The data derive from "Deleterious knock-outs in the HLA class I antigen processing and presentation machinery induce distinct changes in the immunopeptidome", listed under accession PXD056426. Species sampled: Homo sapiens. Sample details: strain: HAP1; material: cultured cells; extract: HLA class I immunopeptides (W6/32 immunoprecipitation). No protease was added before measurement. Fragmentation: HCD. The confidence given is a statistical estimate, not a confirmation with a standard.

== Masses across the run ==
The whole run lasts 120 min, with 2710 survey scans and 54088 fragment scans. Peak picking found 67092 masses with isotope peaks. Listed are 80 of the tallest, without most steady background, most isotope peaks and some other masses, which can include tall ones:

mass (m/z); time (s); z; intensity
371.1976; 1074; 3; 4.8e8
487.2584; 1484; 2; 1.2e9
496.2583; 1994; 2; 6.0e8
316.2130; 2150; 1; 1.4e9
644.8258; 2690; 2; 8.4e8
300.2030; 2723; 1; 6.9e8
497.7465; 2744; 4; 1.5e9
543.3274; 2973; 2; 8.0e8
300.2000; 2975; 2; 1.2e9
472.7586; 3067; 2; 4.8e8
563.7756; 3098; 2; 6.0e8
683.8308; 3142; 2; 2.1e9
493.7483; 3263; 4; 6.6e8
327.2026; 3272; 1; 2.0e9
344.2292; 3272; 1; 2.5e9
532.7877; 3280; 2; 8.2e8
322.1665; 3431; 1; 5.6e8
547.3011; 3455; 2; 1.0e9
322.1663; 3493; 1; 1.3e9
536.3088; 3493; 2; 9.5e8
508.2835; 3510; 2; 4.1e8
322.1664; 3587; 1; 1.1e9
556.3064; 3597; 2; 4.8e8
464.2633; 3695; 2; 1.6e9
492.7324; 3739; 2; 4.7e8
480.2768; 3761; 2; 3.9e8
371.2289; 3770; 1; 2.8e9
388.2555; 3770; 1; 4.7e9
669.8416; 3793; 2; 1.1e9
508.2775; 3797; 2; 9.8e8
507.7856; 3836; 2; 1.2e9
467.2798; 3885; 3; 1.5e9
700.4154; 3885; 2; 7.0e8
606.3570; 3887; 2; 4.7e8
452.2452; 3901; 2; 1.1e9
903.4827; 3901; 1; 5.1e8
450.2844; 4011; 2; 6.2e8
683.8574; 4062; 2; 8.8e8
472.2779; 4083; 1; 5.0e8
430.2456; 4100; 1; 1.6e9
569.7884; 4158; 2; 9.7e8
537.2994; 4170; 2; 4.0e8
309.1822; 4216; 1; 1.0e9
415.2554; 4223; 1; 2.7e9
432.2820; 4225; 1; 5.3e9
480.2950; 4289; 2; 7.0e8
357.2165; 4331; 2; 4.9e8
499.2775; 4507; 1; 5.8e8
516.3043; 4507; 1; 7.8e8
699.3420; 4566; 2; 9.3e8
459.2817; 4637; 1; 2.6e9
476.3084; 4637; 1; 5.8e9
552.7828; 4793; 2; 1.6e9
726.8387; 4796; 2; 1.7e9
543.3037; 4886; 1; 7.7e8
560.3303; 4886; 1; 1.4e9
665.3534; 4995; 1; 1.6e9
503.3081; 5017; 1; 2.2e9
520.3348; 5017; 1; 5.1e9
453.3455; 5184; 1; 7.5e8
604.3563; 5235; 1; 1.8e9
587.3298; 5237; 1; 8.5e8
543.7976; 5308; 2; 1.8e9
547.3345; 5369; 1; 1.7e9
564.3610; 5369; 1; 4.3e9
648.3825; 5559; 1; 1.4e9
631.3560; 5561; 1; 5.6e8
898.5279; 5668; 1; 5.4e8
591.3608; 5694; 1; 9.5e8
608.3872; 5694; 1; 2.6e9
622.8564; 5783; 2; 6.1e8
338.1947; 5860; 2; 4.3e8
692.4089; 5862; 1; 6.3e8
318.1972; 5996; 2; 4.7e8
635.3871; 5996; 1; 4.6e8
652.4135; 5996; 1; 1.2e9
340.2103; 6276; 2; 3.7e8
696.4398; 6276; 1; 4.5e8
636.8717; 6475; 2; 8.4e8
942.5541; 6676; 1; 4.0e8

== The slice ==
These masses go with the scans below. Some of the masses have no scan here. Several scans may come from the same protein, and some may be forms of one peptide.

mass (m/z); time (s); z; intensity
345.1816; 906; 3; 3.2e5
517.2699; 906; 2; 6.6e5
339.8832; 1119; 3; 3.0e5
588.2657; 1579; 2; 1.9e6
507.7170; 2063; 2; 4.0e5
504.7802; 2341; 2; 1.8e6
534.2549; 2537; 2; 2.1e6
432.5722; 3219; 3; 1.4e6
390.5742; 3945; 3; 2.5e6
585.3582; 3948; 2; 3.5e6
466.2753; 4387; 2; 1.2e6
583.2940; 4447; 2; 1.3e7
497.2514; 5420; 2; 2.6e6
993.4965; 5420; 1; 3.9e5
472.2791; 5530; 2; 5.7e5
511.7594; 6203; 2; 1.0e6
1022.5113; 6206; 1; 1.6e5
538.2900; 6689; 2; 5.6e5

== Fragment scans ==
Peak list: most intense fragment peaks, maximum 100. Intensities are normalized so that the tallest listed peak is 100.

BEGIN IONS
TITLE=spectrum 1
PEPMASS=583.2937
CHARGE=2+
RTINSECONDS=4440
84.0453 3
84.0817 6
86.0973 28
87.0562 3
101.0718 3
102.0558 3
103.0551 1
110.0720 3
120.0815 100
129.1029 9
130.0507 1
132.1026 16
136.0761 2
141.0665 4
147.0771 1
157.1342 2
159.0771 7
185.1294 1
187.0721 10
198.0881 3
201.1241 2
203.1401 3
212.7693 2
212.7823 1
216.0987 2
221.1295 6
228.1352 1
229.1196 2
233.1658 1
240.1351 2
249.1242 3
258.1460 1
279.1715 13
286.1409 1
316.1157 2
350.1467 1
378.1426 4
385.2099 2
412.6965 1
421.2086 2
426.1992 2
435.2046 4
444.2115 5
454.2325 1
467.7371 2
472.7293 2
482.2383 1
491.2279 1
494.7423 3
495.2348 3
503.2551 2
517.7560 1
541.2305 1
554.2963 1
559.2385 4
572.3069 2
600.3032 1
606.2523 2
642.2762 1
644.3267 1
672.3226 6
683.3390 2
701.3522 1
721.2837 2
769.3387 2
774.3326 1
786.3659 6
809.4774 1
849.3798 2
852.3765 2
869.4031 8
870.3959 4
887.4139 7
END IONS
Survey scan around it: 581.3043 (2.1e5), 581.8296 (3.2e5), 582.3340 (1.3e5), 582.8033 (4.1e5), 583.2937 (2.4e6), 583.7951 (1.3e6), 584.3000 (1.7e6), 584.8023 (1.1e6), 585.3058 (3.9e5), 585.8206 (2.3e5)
What each peak is: 132.10 = y1, 279.17 = y2, 187.07 = b2, 316.12 = b3, 444.21 = b4, 559.24 = b5, 672.32 = b6, 786.37 = b7, 887.41 = b8, 426.20 = b4-H2O, 541.23 = b5-H2O, 769.34 = b7-NH3, 869.40 = b8-H2O, 870.40 = b8-NH3, 435.20 = b8-H2O++, 159.08 = a2, 644.33 = a6, 198.09 = internal NT-H2O, 201.12 = internal DI-CO, 216.10 = internal NT, 221.13 = internal TF-CO, 228.14 = internal IN, 229.12 = internal DI, 240.14 = internal EK-H2O, 249.12 = internal TF, 258.15 = internal EK, 84.05 = immonium E-H2O, 84.08 = immonium K-NH3, 86.10 = immonium L/I, 87.06 = immonium N, 102.06 = immonium E, 120.08 = immonium F
Matches:
#1 GEEKDINTFL (confidence 99%)
Source protein: Proliferation marker protein Ki-67 (MKI67, P46013)

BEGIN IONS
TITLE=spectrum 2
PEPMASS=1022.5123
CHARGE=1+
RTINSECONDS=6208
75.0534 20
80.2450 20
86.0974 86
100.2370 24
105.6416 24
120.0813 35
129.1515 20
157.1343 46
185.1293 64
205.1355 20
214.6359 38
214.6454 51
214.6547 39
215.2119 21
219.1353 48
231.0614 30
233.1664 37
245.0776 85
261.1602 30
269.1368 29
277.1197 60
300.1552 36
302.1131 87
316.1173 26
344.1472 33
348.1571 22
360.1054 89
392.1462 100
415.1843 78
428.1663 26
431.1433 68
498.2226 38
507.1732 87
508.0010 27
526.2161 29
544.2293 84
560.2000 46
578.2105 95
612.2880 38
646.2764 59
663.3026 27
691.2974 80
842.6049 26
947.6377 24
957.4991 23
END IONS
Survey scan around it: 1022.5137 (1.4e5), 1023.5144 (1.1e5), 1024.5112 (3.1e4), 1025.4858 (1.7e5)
What each peak is: 219.14 = y2, 185.13 = b2, 300.16 = b3, 415.18 = b4, 544.23 = b5, 691.30 = b6, 526.22 = b5-H2O, 157.13 = a2, 663.30 = a6, 344.15 = internal LDD, 360.11 = internal DDE, 392.15 = internal DEF, 507.17 = internal DDEF, 86.10 = immonium L/I, 120.08 = immonium F
Matches:
#1 ALDDEFITV (confidence 99%)
Source protein: Transforming growth factor-beta receptor-associated protein 1 (TGFBRAP1, Q8WUH2)

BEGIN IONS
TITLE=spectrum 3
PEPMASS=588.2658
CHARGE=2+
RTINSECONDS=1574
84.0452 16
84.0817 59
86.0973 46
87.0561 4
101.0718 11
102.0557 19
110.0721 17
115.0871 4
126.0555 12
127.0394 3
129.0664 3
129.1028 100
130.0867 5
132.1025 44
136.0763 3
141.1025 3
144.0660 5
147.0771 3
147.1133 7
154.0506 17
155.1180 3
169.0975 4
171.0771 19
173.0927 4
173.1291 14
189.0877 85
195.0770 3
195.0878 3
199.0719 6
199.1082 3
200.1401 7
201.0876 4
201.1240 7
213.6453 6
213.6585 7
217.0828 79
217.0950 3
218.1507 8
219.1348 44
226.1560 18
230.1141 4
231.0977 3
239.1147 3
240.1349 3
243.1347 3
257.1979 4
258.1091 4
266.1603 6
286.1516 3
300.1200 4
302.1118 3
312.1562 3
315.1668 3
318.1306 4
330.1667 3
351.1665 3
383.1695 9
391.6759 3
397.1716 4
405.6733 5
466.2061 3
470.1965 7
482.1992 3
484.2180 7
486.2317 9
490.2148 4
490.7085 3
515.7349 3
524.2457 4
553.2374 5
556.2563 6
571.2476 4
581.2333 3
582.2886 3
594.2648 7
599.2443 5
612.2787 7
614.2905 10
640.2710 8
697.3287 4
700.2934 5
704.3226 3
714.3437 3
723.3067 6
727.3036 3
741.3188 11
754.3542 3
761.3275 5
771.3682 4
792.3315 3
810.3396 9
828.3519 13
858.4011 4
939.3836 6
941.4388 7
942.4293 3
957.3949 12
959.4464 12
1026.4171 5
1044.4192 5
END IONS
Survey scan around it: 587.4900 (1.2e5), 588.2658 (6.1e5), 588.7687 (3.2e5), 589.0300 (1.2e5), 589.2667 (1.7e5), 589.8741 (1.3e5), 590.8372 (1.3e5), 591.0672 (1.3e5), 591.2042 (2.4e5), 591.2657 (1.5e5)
What each peak is: 132.10 = y1, 219.13 = y2, 714.34 = y6, 771.37 = y7, 858.40 = y8, 959.45 = y9, 217.08 = b2, 318.13 = b3, 599.24 = b6, 700.29 = b7, 828.35 = b8, 957.39 = b9, 1044.42 = b10, 201.12 = y2-H2O, 330.17 = y3-H2O, 941.44 = y9-H2O, 199.07 = b2-H2O, 581.23 = b6-H2O, 810.34 = b8-H2O, 405.67 = b8-H2O++, 939.38 = b9-H2O, 470.20 = b9-H2O++, 1026.42 = b10-H2O, 189.09 = a2, 571.25 = a6, 195.09 = internal GH, 230.11 = internal TQ, 231.10 = internal ET, 239.11 = internal HT, 258.11 = internal QE, 383.17 = internal TSGH, 84.05 = immonium E-H2O, 86.10 = immonium L/I, 101.07 = immonium Q, 102.06 = immonium E, 110.07 = immonium H
Matches:
#1 SETSGHTQESL (confidence 99%)
Source protein: Proliferation marker protein Ki-67 (MKI67, P46013)

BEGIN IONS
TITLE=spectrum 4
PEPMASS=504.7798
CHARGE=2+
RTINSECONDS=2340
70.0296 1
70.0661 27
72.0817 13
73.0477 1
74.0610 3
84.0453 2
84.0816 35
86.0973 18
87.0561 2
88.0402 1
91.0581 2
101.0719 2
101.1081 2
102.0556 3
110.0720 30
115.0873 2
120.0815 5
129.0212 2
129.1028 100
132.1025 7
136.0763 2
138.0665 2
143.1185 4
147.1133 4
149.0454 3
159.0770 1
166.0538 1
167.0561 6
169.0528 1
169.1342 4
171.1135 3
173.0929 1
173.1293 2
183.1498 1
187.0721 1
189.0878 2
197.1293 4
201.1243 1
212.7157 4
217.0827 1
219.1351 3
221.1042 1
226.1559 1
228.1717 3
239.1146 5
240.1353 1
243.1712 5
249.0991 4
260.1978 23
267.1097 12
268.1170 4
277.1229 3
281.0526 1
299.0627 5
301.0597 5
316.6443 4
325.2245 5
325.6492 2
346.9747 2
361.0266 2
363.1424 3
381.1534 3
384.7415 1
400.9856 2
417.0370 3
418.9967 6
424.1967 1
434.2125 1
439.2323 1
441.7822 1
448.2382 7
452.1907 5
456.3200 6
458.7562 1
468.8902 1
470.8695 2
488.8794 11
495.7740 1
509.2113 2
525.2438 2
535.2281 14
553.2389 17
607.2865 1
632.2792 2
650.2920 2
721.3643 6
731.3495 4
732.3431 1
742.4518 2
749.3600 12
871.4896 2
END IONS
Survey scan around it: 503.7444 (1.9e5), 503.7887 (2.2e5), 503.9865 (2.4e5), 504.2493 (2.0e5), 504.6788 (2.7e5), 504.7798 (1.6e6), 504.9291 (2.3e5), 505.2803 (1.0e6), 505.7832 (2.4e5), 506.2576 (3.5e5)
What each peak is: 132.10 = y1, 260.20 = y2, 456.32 = y4, 742.45 = y7, 871.49 = y8, 267.11 = b2, 381.15 = b3, 452.19 = b4, 553.24 = b5, 277.12 = b5++, 650.29 = b6, 325.65 = b6++, 749.36 = b7, 439.23 = b8++, 243.17 = y2-NH3, 249.10 = b2-H2O, 363.14 = b3-H2O, 535.23 = b5-H2O, 268.12 = b5-H2O++, 632.28 = b6-H2O, 316.64 = b6-H2O++, 731.35 = b7-H2O, 239.11 = a2, 424.20 = a4, 525.24 = a5, 721.36 = a7, 495.77 = precursor-H2O++, 169.13 = internal PV-CO, 173.09 = internal AT, 197.13 = internal PV, 228.17 = internal VK, 325.22 = internal PVK, 70.07 = immonium P, 72.08 = immonium V, 74.06 = immonium T, 84.05 = immonium E-H2O, 84.08 = immonium K-NH3, 86.10 = immonium L/I, 87.06 = immonium N, 101.11 = immonium K, 102.06 = immonium E, 110.07 = immonium H
Matches:
#1 HENATPVKL (confidence 99%)
Source protein: WD repeat and FYVE domain-containing protein 3 (WDFY3, Q8IZQ1)

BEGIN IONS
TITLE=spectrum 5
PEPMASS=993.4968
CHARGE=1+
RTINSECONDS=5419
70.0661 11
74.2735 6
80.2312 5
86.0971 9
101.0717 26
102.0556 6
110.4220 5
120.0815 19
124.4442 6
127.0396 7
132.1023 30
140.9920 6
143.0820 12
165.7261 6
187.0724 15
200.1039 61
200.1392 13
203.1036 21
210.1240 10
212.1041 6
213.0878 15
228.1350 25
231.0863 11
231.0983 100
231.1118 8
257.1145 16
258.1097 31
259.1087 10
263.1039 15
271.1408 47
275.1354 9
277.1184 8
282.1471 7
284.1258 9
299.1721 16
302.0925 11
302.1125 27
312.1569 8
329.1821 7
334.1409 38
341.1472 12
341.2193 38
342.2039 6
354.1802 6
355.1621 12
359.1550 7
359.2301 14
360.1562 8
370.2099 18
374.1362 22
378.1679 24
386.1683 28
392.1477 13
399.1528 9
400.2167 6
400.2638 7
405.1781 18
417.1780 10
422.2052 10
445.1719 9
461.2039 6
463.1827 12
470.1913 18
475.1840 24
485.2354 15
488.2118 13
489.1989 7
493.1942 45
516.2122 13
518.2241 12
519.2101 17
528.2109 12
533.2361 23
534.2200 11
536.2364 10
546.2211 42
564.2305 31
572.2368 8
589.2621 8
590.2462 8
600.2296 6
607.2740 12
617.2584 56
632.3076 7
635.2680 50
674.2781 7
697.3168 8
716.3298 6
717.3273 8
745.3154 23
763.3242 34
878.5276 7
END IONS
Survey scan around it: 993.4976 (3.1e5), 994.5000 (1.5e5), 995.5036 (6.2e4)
What each peak is: 132.10 = y1, 359.23 = y3, 231.10 = b2, 378.17 = b3, 493.19 = b4, 564.23 = b5, 635.27 = b6, 763.32 = b7, 341.22 = y3-H2O, 475.18 = b4-H2O, 546.22 = b5-H2O, 617.26 = b6-H2O, 745.32 = b7-H2O, 203.10 = a2, 536.24 = a5, 607.27 = a6, 258.11 = internal DAA, 271.14 = internal AAQ, 299.17 = internal AQV, 334.14 = internal FDA, 370.21 = internal AAQV, 374.14 = internal EFD-H2O, 386.17 = internal DAAQ, 392.15 = internal EFD, 405.18 = internal FDAA, 463.18 = internal EFDA, 86.10 = immonium L/I, 101.07 = immonium Q, 102.06 = immonium E, 120.08 = immonium F
Matches:
#1 TEFDAAQVL (confidence 99%)
Source protein: Transforming growth factor-beta receptor-associated protein 1 (TGFBRAP1, Q8WUH2)

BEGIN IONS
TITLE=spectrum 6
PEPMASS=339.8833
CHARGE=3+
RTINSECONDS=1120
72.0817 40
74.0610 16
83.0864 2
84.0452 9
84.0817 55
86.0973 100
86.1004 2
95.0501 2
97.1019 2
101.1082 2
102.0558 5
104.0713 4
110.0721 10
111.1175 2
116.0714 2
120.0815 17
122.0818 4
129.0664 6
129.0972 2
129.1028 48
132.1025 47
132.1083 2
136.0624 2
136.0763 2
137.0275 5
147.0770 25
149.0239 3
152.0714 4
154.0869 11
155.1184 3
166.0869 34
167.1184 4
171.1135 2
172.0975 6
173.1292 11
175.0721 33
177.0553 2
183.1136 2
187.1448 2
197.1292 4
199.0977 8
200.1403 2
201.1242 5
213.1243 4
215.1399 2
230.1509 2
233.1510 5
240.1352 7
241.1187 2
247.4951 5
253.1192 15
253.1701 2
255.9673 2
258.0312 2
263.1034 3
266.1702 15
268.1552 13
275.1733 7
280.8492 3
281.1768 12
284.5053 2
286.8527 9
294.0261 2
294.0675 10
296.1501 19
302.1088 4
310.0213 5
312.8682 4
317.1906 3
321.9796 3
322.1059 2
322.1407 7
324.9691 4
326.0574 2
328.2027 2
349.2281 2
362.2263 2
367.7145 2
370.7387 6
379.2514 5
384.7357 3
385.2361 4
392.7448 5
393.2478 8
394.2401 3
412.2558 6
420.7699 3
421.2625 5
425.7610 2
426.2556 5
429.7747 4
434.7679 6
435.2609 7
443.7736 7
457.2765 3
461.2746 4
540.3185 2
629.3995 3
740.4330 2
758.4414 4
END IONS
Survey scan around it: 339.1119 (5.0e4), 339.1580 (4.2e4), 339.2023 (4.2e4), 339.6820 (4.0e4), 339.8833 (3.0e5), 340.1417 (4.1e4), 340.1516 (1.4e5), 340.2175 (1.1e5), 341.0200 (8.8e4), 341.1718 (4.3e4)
What each peak is: 132.10 = y1, 233.15 = y2, 457.28 = b4, 393.25 = b7++, 443.77 = b8++, 215.14 = y2-H2O, 240.14 = b2-H2O, 241.12 = b2-NH3, 384.74 = b7-NH3++, 434.77 = b8-H2O++, 435.26 = b8-NH3++, 101.11 = a1, 230.15 = a2, 72.08 = immonium V, 74.06 = immonium T, 84.05 = immonium E-H2O, 84.08 = immonium K-NH3, 86.10 = immonium L/I, 102.06 = immonium E
Matches:
#1 KEKAKTVTL (confidence 90%)
Source protein: WD repeat and FYVE domain-containing protein 3 (WDFY3, Q8IZQ1)

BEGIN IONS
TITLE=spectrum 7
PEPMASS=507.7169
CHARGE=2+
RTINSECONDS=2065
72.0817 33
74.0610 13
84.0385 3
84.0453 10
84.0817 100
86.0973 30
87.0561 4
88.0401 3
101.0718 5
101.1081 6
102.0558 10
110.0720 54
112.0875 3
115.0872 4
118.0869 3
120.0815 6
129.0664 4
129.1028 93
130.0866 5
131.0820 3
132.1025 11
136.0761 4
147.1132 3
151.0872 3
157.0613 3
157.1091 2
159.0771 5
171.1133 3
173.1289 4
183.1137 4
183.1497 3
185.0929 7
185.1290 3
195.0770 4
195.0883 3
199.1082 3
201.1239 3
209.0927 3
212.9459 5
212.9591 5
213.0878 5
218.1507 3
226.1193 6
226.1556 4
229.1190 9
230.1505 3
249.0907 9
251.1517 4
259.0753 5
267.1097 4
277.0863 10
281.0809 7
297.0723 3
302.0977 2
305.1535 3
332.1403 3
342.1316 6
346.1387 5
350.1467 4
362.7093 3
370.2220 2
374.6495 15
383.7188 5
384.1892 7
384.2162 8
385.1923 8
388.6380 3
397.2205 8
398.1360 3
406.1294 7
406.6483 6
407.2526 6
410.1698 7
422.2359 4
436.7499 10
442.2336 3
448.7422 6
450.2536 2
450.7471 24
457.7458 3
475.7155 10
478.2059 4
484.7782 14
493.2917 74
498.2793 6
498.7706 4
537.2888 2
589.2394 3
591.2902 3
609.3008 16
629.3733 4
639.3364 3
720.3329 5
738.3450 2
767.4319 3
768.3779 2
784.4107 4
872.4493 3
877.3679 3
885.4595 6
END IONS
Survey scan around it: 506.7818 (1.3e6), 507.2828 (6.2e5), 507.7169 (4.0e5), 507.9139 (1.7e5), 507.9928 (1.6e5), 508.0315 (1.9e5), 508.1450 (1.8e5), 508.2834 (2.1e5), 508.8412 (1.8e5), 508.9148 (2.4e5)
What each peak is: 132.10 = y1, 397.22 = y4, 609.30 = y6, 305.15 = y6++, 738.35 = y7, 277.09 = b2, 406.13 = b3, 406.65 = b7++, 185.13 = y2-H2O, 591.29 = y6-H2O, 720.33 = y7-H2O, 213.09 = b2-CH4SO, 259.08 = b2-H2O, 342.13 = b3-CH4SO, 249.09 = a2, 475.72 = precursor-CH4SO++, 84.05 = immonium E-H2O, 86.10 = immonium L/I, 88.04 = immonium D, 102.06 = immonium E, 110.07 = immonium H
Matches:
#1 M(ox)EEPDHGAL (confidence 99%)
Source protein: Rab11 family-interacting protein 3 (RAB11FIP3, O75154)

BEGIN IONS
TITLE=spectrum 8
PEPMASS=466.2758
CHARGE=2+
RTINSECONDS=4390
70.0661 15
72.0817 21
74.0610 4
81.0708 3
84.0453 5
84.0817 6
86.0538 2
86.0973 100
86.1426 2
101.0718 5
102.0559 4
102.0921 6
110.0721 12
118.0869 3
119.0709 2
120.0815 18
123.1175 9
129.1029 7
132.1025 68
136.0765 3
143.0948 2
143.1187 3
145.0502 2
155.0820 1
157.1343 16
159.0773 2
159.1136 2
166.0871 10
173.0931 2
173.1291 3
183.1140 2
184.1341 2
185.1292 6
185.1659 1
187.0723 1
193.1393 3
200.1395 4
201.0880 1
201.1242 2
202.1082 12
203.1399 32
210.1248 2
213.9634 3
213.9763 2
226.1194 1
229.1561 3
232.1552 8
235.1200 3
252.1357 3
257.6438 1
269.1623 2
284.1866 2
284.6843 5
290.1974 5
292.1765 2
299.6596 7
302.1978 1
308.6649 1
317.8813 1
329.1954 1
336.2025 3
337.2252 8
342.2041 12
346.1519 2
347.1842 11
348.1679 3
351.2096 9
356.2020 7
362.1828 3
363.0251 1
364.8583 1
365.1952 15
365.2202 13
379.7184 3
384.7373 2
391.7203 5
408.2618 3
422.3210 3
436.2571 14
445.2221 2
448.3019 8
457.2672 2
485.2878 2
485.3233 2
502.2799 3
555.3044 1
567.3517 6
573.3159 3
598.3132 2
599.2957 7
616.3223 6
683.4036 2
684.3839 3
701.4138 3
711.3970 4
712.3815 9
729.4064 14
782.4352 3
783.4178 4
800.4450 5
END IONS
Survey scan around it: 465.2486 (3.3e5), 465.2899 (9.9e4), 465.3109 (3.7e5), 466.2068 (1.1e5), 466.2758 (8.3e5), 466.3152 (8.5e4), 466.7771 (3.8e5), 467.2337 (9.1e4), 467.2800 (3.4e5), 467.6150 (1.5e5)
What each peak is: 132.10 = y1, 203.14 = y2, 567.35 = y6, 365.20 = b3, 616.32 = b6, 308.66 = b6++, 729.41 = b7, 800.45 = b8, 185.13 = y2-H2O, 210.12 = b2-H2O, 347.18 = b3-H2O, 348.17 = b3-NH3, 445.22 = b4-NH3, 598.31 = b6-H2O, 599.30 = b6-NH3, 299.66 = b6-H2O++, 711.40 = b7-H2O, 712.38 = b7-NH3, 356.20 = b7-H2O++, 782.44 = b8-H2O, 783.42 = b8-NH3, 391.72 = b8-H2O++, 101.07 = a1, 200.14 = a2, 701.41 = a7, 457.27 = precursor-H2O++, 155.08 = internal PG, 235.12 = internal HP, 252.14 = internal PPG, 365.22 = internal PPGL, 436.26 = internal PPGLA, 70.07 = immonium P, 72.08 = immonium V, 84.05 = immonium Q-NH3, 86.10 = immonium L/I, 110.07 = immonium H
Matches:
#1 QVHPPGLAL (confidence 95%)
Source protein: Zinc finger protein 40 (HIVEP1, P15822)

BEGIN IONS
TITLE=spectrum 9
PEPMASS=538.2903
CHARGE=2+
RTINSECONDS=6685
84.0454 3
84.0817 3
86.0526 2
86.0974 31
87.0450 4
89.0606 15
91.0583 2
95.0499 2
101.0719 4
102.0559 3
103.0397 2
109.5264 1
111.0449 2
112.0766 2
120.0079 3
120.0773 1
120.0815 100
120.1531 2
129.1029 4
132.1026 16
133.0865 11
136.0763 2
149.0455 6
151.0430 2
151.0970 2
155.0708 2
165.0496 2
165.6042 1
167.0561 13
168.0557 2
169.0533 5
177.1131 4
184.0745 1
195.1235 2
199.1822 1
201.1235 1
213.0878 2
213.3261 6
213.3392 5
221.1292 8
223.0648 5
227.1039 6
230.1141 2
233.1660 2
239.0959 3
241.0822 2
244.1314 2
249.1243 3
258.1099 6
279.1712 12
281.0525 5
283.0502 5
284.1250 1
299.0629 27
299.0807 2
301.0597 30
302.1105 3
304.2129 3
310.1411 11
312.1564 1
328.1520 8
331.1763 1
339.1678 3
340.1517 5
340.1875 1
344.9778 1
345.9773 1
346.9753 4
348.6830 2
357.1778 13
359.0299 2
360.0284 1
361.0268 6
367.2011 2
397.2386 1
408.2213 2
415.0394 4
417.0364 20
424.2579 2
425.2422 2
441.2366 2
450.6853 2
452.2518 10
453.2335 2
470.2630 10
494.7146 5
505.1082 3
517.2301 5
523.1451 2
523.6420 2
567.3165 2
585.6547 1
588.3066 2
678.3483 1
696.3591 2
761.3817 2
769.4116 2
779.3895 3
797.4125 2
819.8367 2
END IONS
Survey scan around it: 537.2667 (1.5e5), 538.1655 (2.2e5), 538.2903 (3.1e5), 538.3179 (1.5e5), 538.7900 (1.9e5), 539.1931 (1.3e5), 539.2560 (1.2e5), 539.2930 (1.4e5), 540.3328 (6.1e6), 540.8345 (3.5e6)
What each peak is: 132.10 = y1, 279.17 = y2, 258.11 = b2, 357.18 = b3, 470.26 = b4, 567.32 = b5, 696.36 = b6, 797.41 = b7, 588.31 = y5-H2O, 241.08 = b2-NH3, 339.17 = b3-H2O, 340.15 = b3-NH3, 452.25 = b4-H2O, 453.23 = b4-NH3, 678.35 = b6-H2O, 779.39 = b7-H2O, 101.07 = a1, 230.11 = a2, 769.41 = a7, 221.13 = internal TF-CO, 227.10 = internal PE, 249.12 = internal TF, 310.14 = internal PET-H2O, 328.15 = internal PET, 340.19 = internal LPE, 441.24 = internal LPET, 84.05 = immonium E-H2O, 86.10 = immonium L/I, 102.06 = immonium E, 120.08 = immonium F
Matches:
#1 QEVLPETFL (confidence 99%)
Source protein: Protein O-GlcNAcase (OGA, O60502)

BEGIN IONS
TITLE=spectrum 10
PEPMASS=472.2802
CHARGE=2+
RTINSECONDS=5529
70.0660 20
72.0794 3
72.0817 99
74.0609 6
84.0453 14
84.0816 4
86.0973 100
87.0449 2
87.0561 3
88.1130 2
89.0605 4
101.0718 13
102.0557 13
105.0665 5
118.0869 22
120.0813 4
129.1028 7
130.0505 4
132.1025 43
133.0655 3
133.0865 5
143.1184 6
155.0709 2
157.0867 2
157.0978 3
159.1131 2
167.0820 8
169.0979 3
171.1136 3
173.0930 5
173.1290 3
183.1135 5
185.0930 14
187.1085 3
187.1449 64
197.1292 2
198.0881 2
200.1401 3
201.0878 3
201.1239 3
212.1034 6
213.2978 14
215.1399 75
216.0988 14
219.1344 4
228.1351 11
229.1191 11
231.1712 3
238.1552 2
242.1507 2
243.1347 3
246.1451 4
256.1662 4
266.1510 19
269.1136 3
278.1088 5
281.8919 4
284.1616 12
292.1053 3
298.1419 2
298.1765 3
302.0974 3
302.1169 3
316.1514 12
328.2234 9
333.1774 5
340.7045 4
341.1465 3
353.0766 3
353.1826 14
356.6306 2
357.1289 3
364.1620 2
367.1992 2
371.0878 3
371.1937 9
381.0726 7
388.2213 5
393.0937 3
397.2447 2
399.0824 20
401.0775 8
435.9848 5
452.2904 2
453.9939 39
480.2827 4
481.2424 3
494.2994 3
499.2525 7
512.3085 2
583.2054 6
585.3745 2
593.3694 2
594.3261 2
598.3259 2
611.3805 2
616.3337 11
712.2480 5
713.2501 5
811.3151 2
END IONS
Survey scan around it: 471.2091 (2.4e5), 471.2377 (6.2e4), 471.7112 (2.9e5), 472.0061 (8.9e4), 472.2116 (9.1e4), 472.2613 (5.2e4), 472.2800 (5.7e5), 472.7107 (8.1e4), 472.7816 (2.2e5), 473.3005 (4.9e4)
What each peak is: 118.09 = y1, 246.15 = y2, 333.18 = y3, 616.33 = y6, 215.14 = b2, 328.22 = b3, 512.31 = b5, 611.38 = b6, 228.14 = y2-H2O, 229.12 = y2-NH3, 316.15 = y3-NH3, 598.33 = y6-H2O, 197.13 = b2-H2O, 494.30 = b5-H2O, 593.37 = b6-H2O, 74.06 = a1, 187.14 = a2, 157.10 = internal PS-CO, 159.11 = internal SV-CO, 167.08 = internal PS-H2O, 169.10 = internal SV-H2O, 185.09 = internal PS, 187.11 = internal SV, 198.09 = internal SQ-H2O, 216.10 = internal SQ, 266.15 = internal PSV-H2O, 284.16 = internal PSV, 298.18 = internal IPS, 371.19 = internal PSVS, 397.24 = internal IPSV, 499.25 = internal PSVSQ, 70.07 = immonium P, 72.08 = immonium V, 84.05 = immonium Q-NH3, 86.10 = immonium L/I, 101.07 = immonium Q
Matches:
#1 TLIPSVSQV (confidence 99%)
Source protein: Zinc finger protein 40 (HIVEP1, P15822)

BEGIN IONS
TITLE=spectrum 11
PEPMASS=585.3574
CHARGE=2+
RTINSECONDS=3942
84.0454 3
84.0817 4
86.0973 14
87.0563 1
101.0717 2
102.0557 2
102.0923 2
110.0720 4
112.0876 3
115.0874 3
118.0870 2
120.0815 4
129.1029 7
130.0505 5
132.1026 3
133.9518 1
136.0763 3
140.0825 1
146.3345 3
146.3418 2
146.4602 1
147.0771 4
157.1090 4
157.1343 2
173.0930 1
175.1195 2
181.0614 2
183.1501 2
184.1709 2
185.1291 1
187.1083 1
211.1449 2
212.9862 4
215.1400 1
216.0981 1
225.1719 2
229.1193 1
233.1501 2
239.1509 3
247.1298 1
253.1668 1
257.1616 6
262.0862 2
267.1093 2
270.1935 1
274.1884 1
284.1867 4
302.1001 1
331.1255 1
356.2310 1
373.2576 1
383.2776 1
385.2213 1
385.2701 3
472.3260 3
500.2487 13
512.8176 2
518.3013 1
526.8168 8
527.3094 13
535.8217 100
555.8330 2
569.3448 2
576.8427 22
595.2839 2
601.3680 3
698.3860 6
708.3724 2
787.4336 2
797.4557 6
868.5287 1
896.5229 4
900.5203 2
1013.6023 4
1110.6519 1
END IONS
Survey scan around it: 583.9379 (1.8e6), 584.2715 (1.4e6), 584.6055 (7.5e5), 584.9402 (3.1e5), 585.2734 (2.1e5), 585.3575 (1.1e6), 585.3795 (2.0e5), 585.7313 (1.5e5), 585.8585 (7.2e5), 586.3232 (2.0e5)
What each peak is: 118.09 = y1, 274.19 = y2, 373.26 = y3, 472.33 = y4, 601.37 = y5, 787.43 = y7, 900.52 = y8, 1013.60 = y9, 270.19 = b2, 383.28 = b3, 569.34 = b5, 698.39 = b6, 797.46 = b7, 896.52 = b8, 526.82 = b9++, 257.16 = y2-NH3, 356.23 = y3-NH3, 253.17 = b2-NH3, 518.30 = b9-NH3++, 868.53 = a8, 576.84 = precursor-NH3++, 84.05 = immonium E-H2O, 86.10 = immonium L/I, 102.06 = immonium E, 112.09 = immonium R-NH3
Matches:
#1 RLLGEEVVRV (confidence 99%)
Source protein: Telomere length regulation protein TEL2 homolog (TELO2, Q9Y4R8)

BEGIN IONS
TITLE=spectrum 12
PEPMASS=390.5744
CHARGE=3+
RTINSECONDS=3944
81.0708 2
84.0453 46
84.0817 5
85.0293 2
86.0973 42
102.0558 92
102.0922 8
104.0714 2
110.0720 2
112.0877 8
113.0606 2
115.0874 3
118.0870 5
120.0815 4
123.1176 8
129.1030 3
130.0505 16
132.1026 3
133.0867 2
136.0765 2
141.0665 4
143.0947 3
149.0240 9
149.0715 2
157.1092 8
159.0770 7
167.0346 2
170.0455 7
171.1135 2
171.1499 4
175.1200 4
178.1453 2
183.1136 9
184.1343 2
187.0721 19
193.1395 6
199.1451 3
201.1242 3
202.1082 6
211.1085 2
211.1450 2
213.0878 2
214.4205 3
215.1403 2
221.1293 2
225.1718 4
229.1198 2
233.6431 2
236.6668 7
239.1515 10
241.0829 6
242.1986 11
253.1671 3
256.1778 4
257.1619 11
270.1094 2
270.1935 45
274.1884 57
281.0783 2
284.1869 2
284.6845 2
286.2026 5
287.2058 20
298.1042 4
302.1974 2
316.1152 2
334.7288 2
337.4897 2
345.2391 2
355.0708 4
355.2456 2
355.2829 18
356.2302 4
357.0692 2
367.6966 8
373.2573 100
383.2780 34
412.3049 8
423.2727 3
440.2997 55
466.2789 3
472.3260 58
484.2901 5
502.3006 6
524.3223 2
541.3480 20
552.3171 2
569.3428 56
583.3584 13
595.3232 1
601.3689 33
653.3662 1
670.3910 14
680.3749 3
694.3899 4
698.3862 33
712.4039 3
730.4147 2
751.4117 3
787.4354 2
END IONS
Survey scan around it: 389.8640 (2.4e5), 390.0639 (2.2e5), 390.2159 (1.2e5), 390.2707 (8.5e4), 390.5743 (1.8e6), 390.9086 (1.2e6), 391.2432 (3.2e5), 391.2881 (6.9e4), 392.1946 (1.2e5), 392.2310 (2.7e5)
Same neutral mass as scan 11, in a different charge state and at about the same time. Recurring here: that scan's b5, b6, y1, y2, y3, y4, y5 and y7.
What each peak is: 118.09 = y1, 274.19 = y2, 373.26 = y3, 472.33 = y4, 236.67 = y4++, 601.37 = y5, 730.41 = y6, 787.44 = y7, 270.19 = b2, 383.28 = b3, 440.30 = b4, 569.34 = b5, 698.39 = b6, 256.18 = y2-H2O, 257.16 = y2-NH3, 355.25 = y3-H2O, 356.23 = y3-NH3, 583.36 = y5-H2O, 712.40 = y6-H2O, 253.17 = b2-NH3, 423.27 = b4-NH3, 552.32 = b5-NH3, 680.37 = b6-H2O, 242.20 = a2, 355.28 = a3, 412.30 = a4, 541.35 = a5, 670.39 = a6, 159.08 = internal GE-CO, 171.11 = internal LG, 171.15 = internal VV-CO, 187.07 = internal GE, 199.15 = internal VV, 201.12 = internal EV-CO, 211.11 = internal EV-H2O, 229.12 = internal EV, 298.10 = internal GEE-H2O, 316.12 = internal GEE, 484.29 = internal EVVR, 84.05 = immonium E-H2O, 86.10 = immonium L/I, 102.06 = immonium E, 112.09 = immonium R-NH3
Matches:
#1 RLLGEEVVRV (confidence 99%)
Source protein: Telomere length regulation protein TEL2 homolog (TELO2, Q9Y4R8)

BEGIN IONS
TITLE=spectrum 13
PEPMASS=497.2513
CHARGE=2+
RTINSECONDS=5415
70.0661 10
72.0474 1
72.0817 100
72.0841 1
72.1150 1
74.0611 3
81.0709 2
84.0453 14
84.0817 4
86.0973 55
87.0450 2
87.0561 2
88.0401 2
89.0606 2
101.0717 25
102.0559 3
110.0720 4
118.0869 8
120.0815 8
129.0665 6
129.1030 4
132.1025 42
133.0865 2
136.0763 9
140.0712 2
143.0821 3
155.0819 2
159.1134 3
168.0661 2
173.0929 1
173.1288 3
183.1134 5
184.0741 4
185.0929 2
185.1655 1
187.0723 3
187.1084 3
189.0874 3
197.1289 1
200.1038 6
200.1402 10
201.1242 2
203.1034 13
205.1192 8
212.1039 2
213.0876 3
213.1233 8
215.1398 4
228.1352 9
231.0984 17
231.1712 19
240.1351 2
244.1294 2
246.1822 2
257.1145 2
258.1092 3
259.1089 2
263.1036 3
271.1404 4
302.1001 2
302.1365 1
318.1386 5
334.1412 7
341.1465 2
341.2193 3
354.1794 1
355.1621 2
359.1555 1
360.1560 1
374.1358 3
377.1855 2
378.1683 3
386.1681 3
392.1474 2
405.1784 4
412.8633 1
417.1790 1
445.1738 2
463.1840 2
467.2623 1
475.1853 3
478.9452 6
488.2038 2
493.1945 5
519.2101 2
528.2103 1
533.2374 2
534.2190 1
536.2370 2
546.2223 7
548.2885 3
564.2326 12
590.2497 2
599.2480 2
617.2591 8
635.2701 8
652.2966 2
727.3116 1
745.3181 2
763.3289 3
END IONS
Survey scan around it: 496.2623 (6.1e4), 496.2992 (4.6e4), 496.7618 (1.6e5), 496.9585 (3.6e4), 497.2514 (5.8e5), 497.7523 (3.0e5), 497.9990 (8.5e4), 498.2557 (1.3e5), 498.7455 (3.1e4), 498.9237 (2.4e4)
Same neutral mass as scan 5, at another charge and at about the same time. Shared peaks include scan 5's b2, b3, b4, b5, b6, b7 and y1.
What each peak is: 132.10 = y1, 231.17 = y2, 231.10 = b2, 378.17 = b3, 493.19 = b4, 564.23 = b5, 635.27 = b6, 763.33 = b7, 341.22 = y3-H2O, 213.09 = b2-H2O, 360.16 = b3-H2O, 475.19 = b4-H2O, 546.22 = b5-H2O, 617.26 = b6-H2O, 745.32 = b7-H2O, 74.06 = a1, 203.10 = a2, 536.24 = a5, 143.08 = internal AA, 187.07 = internal DA, 200.10 = internal AQ, 200.14 = internal QV-CO, 228.14 = internal QV, 258.11 = internal DAA, 263.10 = internal FD, 271.14 = internal AAQ, 334.14 = internal FDA, 374.14 = internal EFD-H2O, 386.17 = internal DAAQ, 392.15 = internal EFD, 405.18 = internal FDAA, 463.18 = internal EFDA, 72.08 = immonium V, 84.05 = immonium E-H2O, 86.10 = immonium L/I, 88.04 = immonium D, 101.07 = immonium Q, 102.06 = immonium E, 120.08 = immonium F
Matches:
#1 TEFDAAQVL (confidence 99%)
Source protein: Transforming growth factor-beta receptor-associated protein 1 (TGFBRAP1, Q8WUH2)

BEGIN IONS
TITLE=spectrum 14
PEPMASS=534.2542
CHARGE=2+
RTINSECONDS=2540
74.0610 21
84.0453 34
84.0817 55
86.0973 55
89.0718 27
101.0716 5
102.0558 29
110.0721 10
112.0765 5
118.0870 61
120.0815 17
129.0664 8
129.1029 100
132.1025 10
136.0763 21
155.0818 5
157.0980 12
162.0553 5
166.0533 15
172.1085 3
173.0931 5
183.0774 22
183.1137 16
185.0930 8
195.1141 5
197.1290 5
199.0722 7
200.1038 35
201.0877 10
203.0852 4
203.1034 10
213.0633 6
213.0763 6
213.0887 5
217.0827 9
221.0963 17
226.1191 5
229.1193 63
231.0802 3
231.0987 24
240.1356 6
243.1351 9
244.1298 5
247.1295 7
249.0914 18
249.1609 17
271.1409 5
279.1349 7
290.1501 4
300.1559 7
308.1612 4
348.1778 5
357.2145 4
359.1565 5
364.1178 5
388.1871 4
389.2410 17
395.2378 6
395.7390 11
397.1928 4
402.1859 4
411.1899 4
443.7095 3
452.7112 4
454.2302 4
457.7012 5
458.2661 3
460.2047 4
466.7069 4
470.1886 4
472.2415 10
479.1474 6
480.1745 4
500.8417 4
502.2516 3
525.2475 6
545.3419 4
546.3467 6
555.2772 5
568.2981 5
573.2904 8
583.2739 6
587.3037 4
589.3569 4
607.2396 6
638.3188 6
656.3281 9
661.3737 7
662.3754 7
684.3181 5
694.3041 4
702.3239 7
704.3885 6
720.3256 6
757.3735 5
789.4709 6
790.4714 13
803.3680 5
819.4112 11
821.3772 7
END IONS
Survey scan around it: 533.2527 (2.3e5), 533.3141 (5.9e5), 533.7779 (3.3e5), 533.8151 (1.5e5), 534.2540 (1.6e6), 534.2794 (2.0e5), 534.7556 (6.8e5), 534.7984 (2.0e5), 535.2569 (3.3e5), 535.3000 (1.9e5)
What each peak is: 118.09 = y1, 247.13 = y2, 348.18 = y3, 589.36 = y5, 704.39 = y6, 819.41 = y7, 249.09 = b2, 364.12 = b3, 479.15 = b4, 607.24 = b5, 720.33 = b6, 821.38 = b7, 411.19 = b7++, 229.12 = y2-H2O, 185.09 = b2-CH4SO, 231.08 = b2-H2O, 656.33 = b6-CH4SO, 757.37 = b7-CH4SO, 803.37 = b7-H2O, 402.19 = b7-H2O++, 466.71 = b8-H2O++, 221.10 = a2, 502.25 = precursor-CH4SO++, 525.25 = precursor-H2O++, 357.21 = internal DKI, 359.16 = internal DDK, 458.27 = internal DKIT, 460.20 = internal TDDK, 472.24 = internal DDKI, 74.06 = immonium T, 84.05 = immonium E-H2O, 84.08 = immonium K-NH3, 86.10 = immonium L/I, 102.06 = immonium E
Matches:
#1 M(ox)TDDKITEV (confidence 99%)
Source protein: Proliferation marker protein Ki-67 (MKI67, P46013)

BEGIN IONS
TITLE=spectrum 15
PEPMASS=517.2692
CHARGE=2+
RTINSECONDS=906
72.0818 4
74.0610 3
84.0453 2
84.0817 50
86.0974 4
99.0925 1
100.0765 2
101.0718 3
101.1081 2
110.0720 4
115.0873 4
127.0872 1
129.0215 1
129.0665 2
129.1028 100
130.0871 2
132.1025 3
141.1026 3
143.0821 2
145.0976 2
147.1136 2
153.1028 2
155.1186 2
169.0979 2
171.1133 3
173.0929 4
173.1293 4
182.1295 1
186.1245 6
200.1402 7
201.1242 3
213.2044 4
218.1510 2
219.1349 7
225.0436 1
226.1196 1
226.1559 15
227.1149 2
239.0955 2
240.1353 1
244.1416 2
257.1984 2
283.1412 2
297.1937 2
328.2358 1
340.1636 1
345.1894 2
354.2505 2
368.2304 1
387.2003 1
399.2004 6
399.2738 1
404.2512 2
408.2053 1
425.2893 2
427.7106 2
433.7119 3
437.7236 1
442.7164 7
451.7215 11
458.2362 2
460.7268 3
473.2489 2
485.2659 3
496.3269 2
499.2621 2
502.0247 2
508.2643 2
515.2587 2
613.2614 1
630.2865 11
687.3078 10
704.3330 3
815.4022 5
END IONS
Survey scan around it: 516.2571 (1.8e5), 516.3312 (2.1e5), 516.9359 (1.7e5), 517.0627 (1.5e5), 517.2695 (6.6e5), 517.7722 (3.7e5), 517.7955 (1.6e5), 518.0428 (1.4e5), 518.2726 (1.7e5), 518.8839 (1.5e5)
What each peak is: 132.10 = y1, 219.13 = y2, 404.25 = y4, 387.20 = b3, 458.24 = b4, 515.26 = b5, 630.29 = b6, 687.31 = b7, 815.40 = b8, 408.21 = b8++, 451.72 = b9++, 201.12 = y2-H2O, 613.26 = b6-NH3, 399.20 = b8-H2O++, 442.72 = b9-H2O++, 508.26 = precursor-H2O++, 74.06 = immonium T, 84.05 = immonium E-H2O, 84.08 = immonium K-NH3, 86.10 = immonium L/I, 101.11 = immonium K
Matches:
#1 RETAGDGKSI (confidence 99%)
Source protein: Proliferation marker protein Ki-67 (MKI67, P46013)

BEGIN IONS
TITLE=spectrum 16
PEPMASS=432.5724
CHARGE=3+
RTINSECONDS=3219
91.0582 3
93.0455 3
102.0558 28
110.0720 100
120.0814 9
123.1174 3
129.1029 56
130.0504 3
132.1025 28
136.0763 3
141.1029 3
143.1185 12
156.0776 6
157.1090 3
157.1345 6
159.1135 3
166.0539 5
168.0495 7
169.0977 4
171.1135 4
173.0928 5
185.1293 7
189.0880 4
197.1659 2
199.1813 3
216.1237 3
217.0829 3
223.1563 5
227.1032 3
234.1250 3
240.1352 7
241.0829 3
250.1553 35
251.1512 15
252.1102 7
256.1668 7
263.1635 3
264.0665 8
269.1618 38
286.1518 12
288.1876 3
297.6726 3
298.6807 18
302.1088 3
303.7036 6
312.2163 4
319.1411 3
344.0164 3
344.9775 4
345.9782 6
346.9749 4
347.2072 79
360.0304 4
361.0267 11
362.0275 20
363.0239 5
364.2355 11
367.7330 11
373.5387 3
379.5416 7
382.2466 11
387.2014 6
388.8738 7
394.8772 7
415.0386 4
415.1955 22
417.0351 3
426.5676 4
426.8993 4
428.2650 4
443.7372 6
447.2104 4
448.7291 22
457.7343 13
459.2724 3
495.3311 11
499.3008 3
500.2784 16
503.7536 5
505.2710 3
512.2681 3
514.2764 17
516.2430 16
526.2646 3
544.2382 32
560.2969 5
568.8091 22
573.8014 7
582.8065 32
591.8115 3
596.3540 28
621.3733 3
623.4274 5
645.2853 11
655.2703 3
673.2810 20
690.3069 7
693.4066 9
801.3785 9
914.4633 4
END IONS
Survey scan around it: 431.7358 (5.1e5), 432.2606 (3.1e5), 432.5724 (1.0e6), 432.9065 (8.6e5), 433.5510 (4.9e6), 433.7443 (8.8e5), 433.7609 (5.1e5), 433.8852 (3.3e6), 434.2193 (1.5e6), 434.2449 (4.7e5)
What each peak is: 132.10 = y1, 269.16 = y2, 382.25 = y3, 495.33 = y4, 623.43 = y5, 312.22 = y5++, 286.15 = b2, 415.20 = b3, 544.24 = b4, 673.28 = b5, 801.38 = b6, 914.46 = b7, 457.73 = b7++, 514.28 = b8++, 582.81 = b9++, 251.15 = y2-H2O, 364.24 = y3-H2O, 303.70 = y5-NH3++, 367.73 = y6-H2O++, 655.27 = b5-H2O, 448.73 = b7-H2O++, 505.27 = b8-H2O++, 573.80 = b9-H2O++, 387.20 = a3, 516.24 = a4, 645.29 = a5, 426.57 = precursor-H2O+++, 426.90 = precursor-NH3+++, 102.06 = immonium E, 110.07 = immonium H
Matches:
#1 REEEEKLLHL (confidence 99%)
Source protein: Cell division cycle 5-like protein (CDC5L, Q99459)

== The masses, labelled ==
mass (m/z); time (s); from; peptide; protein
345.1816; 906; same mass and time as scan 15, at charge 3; RETAGDGKSI; MKI67
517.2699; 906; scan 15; RETAGDGKSI; MKI67
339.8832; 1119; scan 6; KEKAKTVTL; WDFY3
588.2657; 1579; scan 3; SETSGHTQESL; MKI67
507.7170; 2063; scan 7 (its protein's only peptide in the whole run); M(ox)EEPDHGAL; RAB11FIP3 (rests on one peptide)
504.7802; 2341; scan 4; HENATPVKL; WDFY3
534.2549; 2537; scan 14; M(ox)TDDKITEV; MKI67
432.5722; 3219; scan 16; REEEEKLLHL; CDC5L
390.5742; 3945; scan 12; RLLGEEVVRV; TELO2
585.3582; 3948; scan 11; RLLGEEVVRV; TELO2
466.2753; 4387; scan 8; QVHPPGLAL; HIVEP1
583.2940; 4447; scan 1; GEEKDINTFL; MKI67
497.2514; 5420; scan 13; TEFDAAQVL; TGFBRAP1
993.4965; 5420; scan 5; TEFDAAQVL; TGFBRAP1
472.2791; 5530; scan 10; TLIPSVSQV; HIVEP1
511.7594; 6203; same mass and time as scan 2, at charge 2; ALDDEFITV; TGFBRAP1
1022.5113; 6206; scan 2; ALDDEFITV; TGFBRAP1
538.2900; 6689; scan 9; QEVLPETFL; OGA

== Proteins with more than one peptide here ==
- Scans 1, 3, 14 and 15: 4 peptides of Proliferation marker protein Ki-67 (MKI67, P46013). These scans cover residues 1790-1799, 1971-1979, 2030-2039 and 2686-2696 of its 3256 residues.
- Scans 2, 5 and 13: 2 peptides of Transforming growth factor-beta receptor-associated protein 1 (TGFBRAP1, Q8WUH2). These scans cover residues 262-270 and 746-754 of its 860 residues.
- Scans 4 and 6: 2 peptides of WD repeat and FYVE domain-containing protein 3 (WDFY3, Q8IZQ1). These scans cover residues 1360-1368 and 3111-3119 of its 3526 residues.
- Scans 8 and 10: 2 peptides of Zinc finger protein 40 (HIVEP1, P15822). These scans cover residues 2509-2517 and 2553-2561 of its 2718 residues.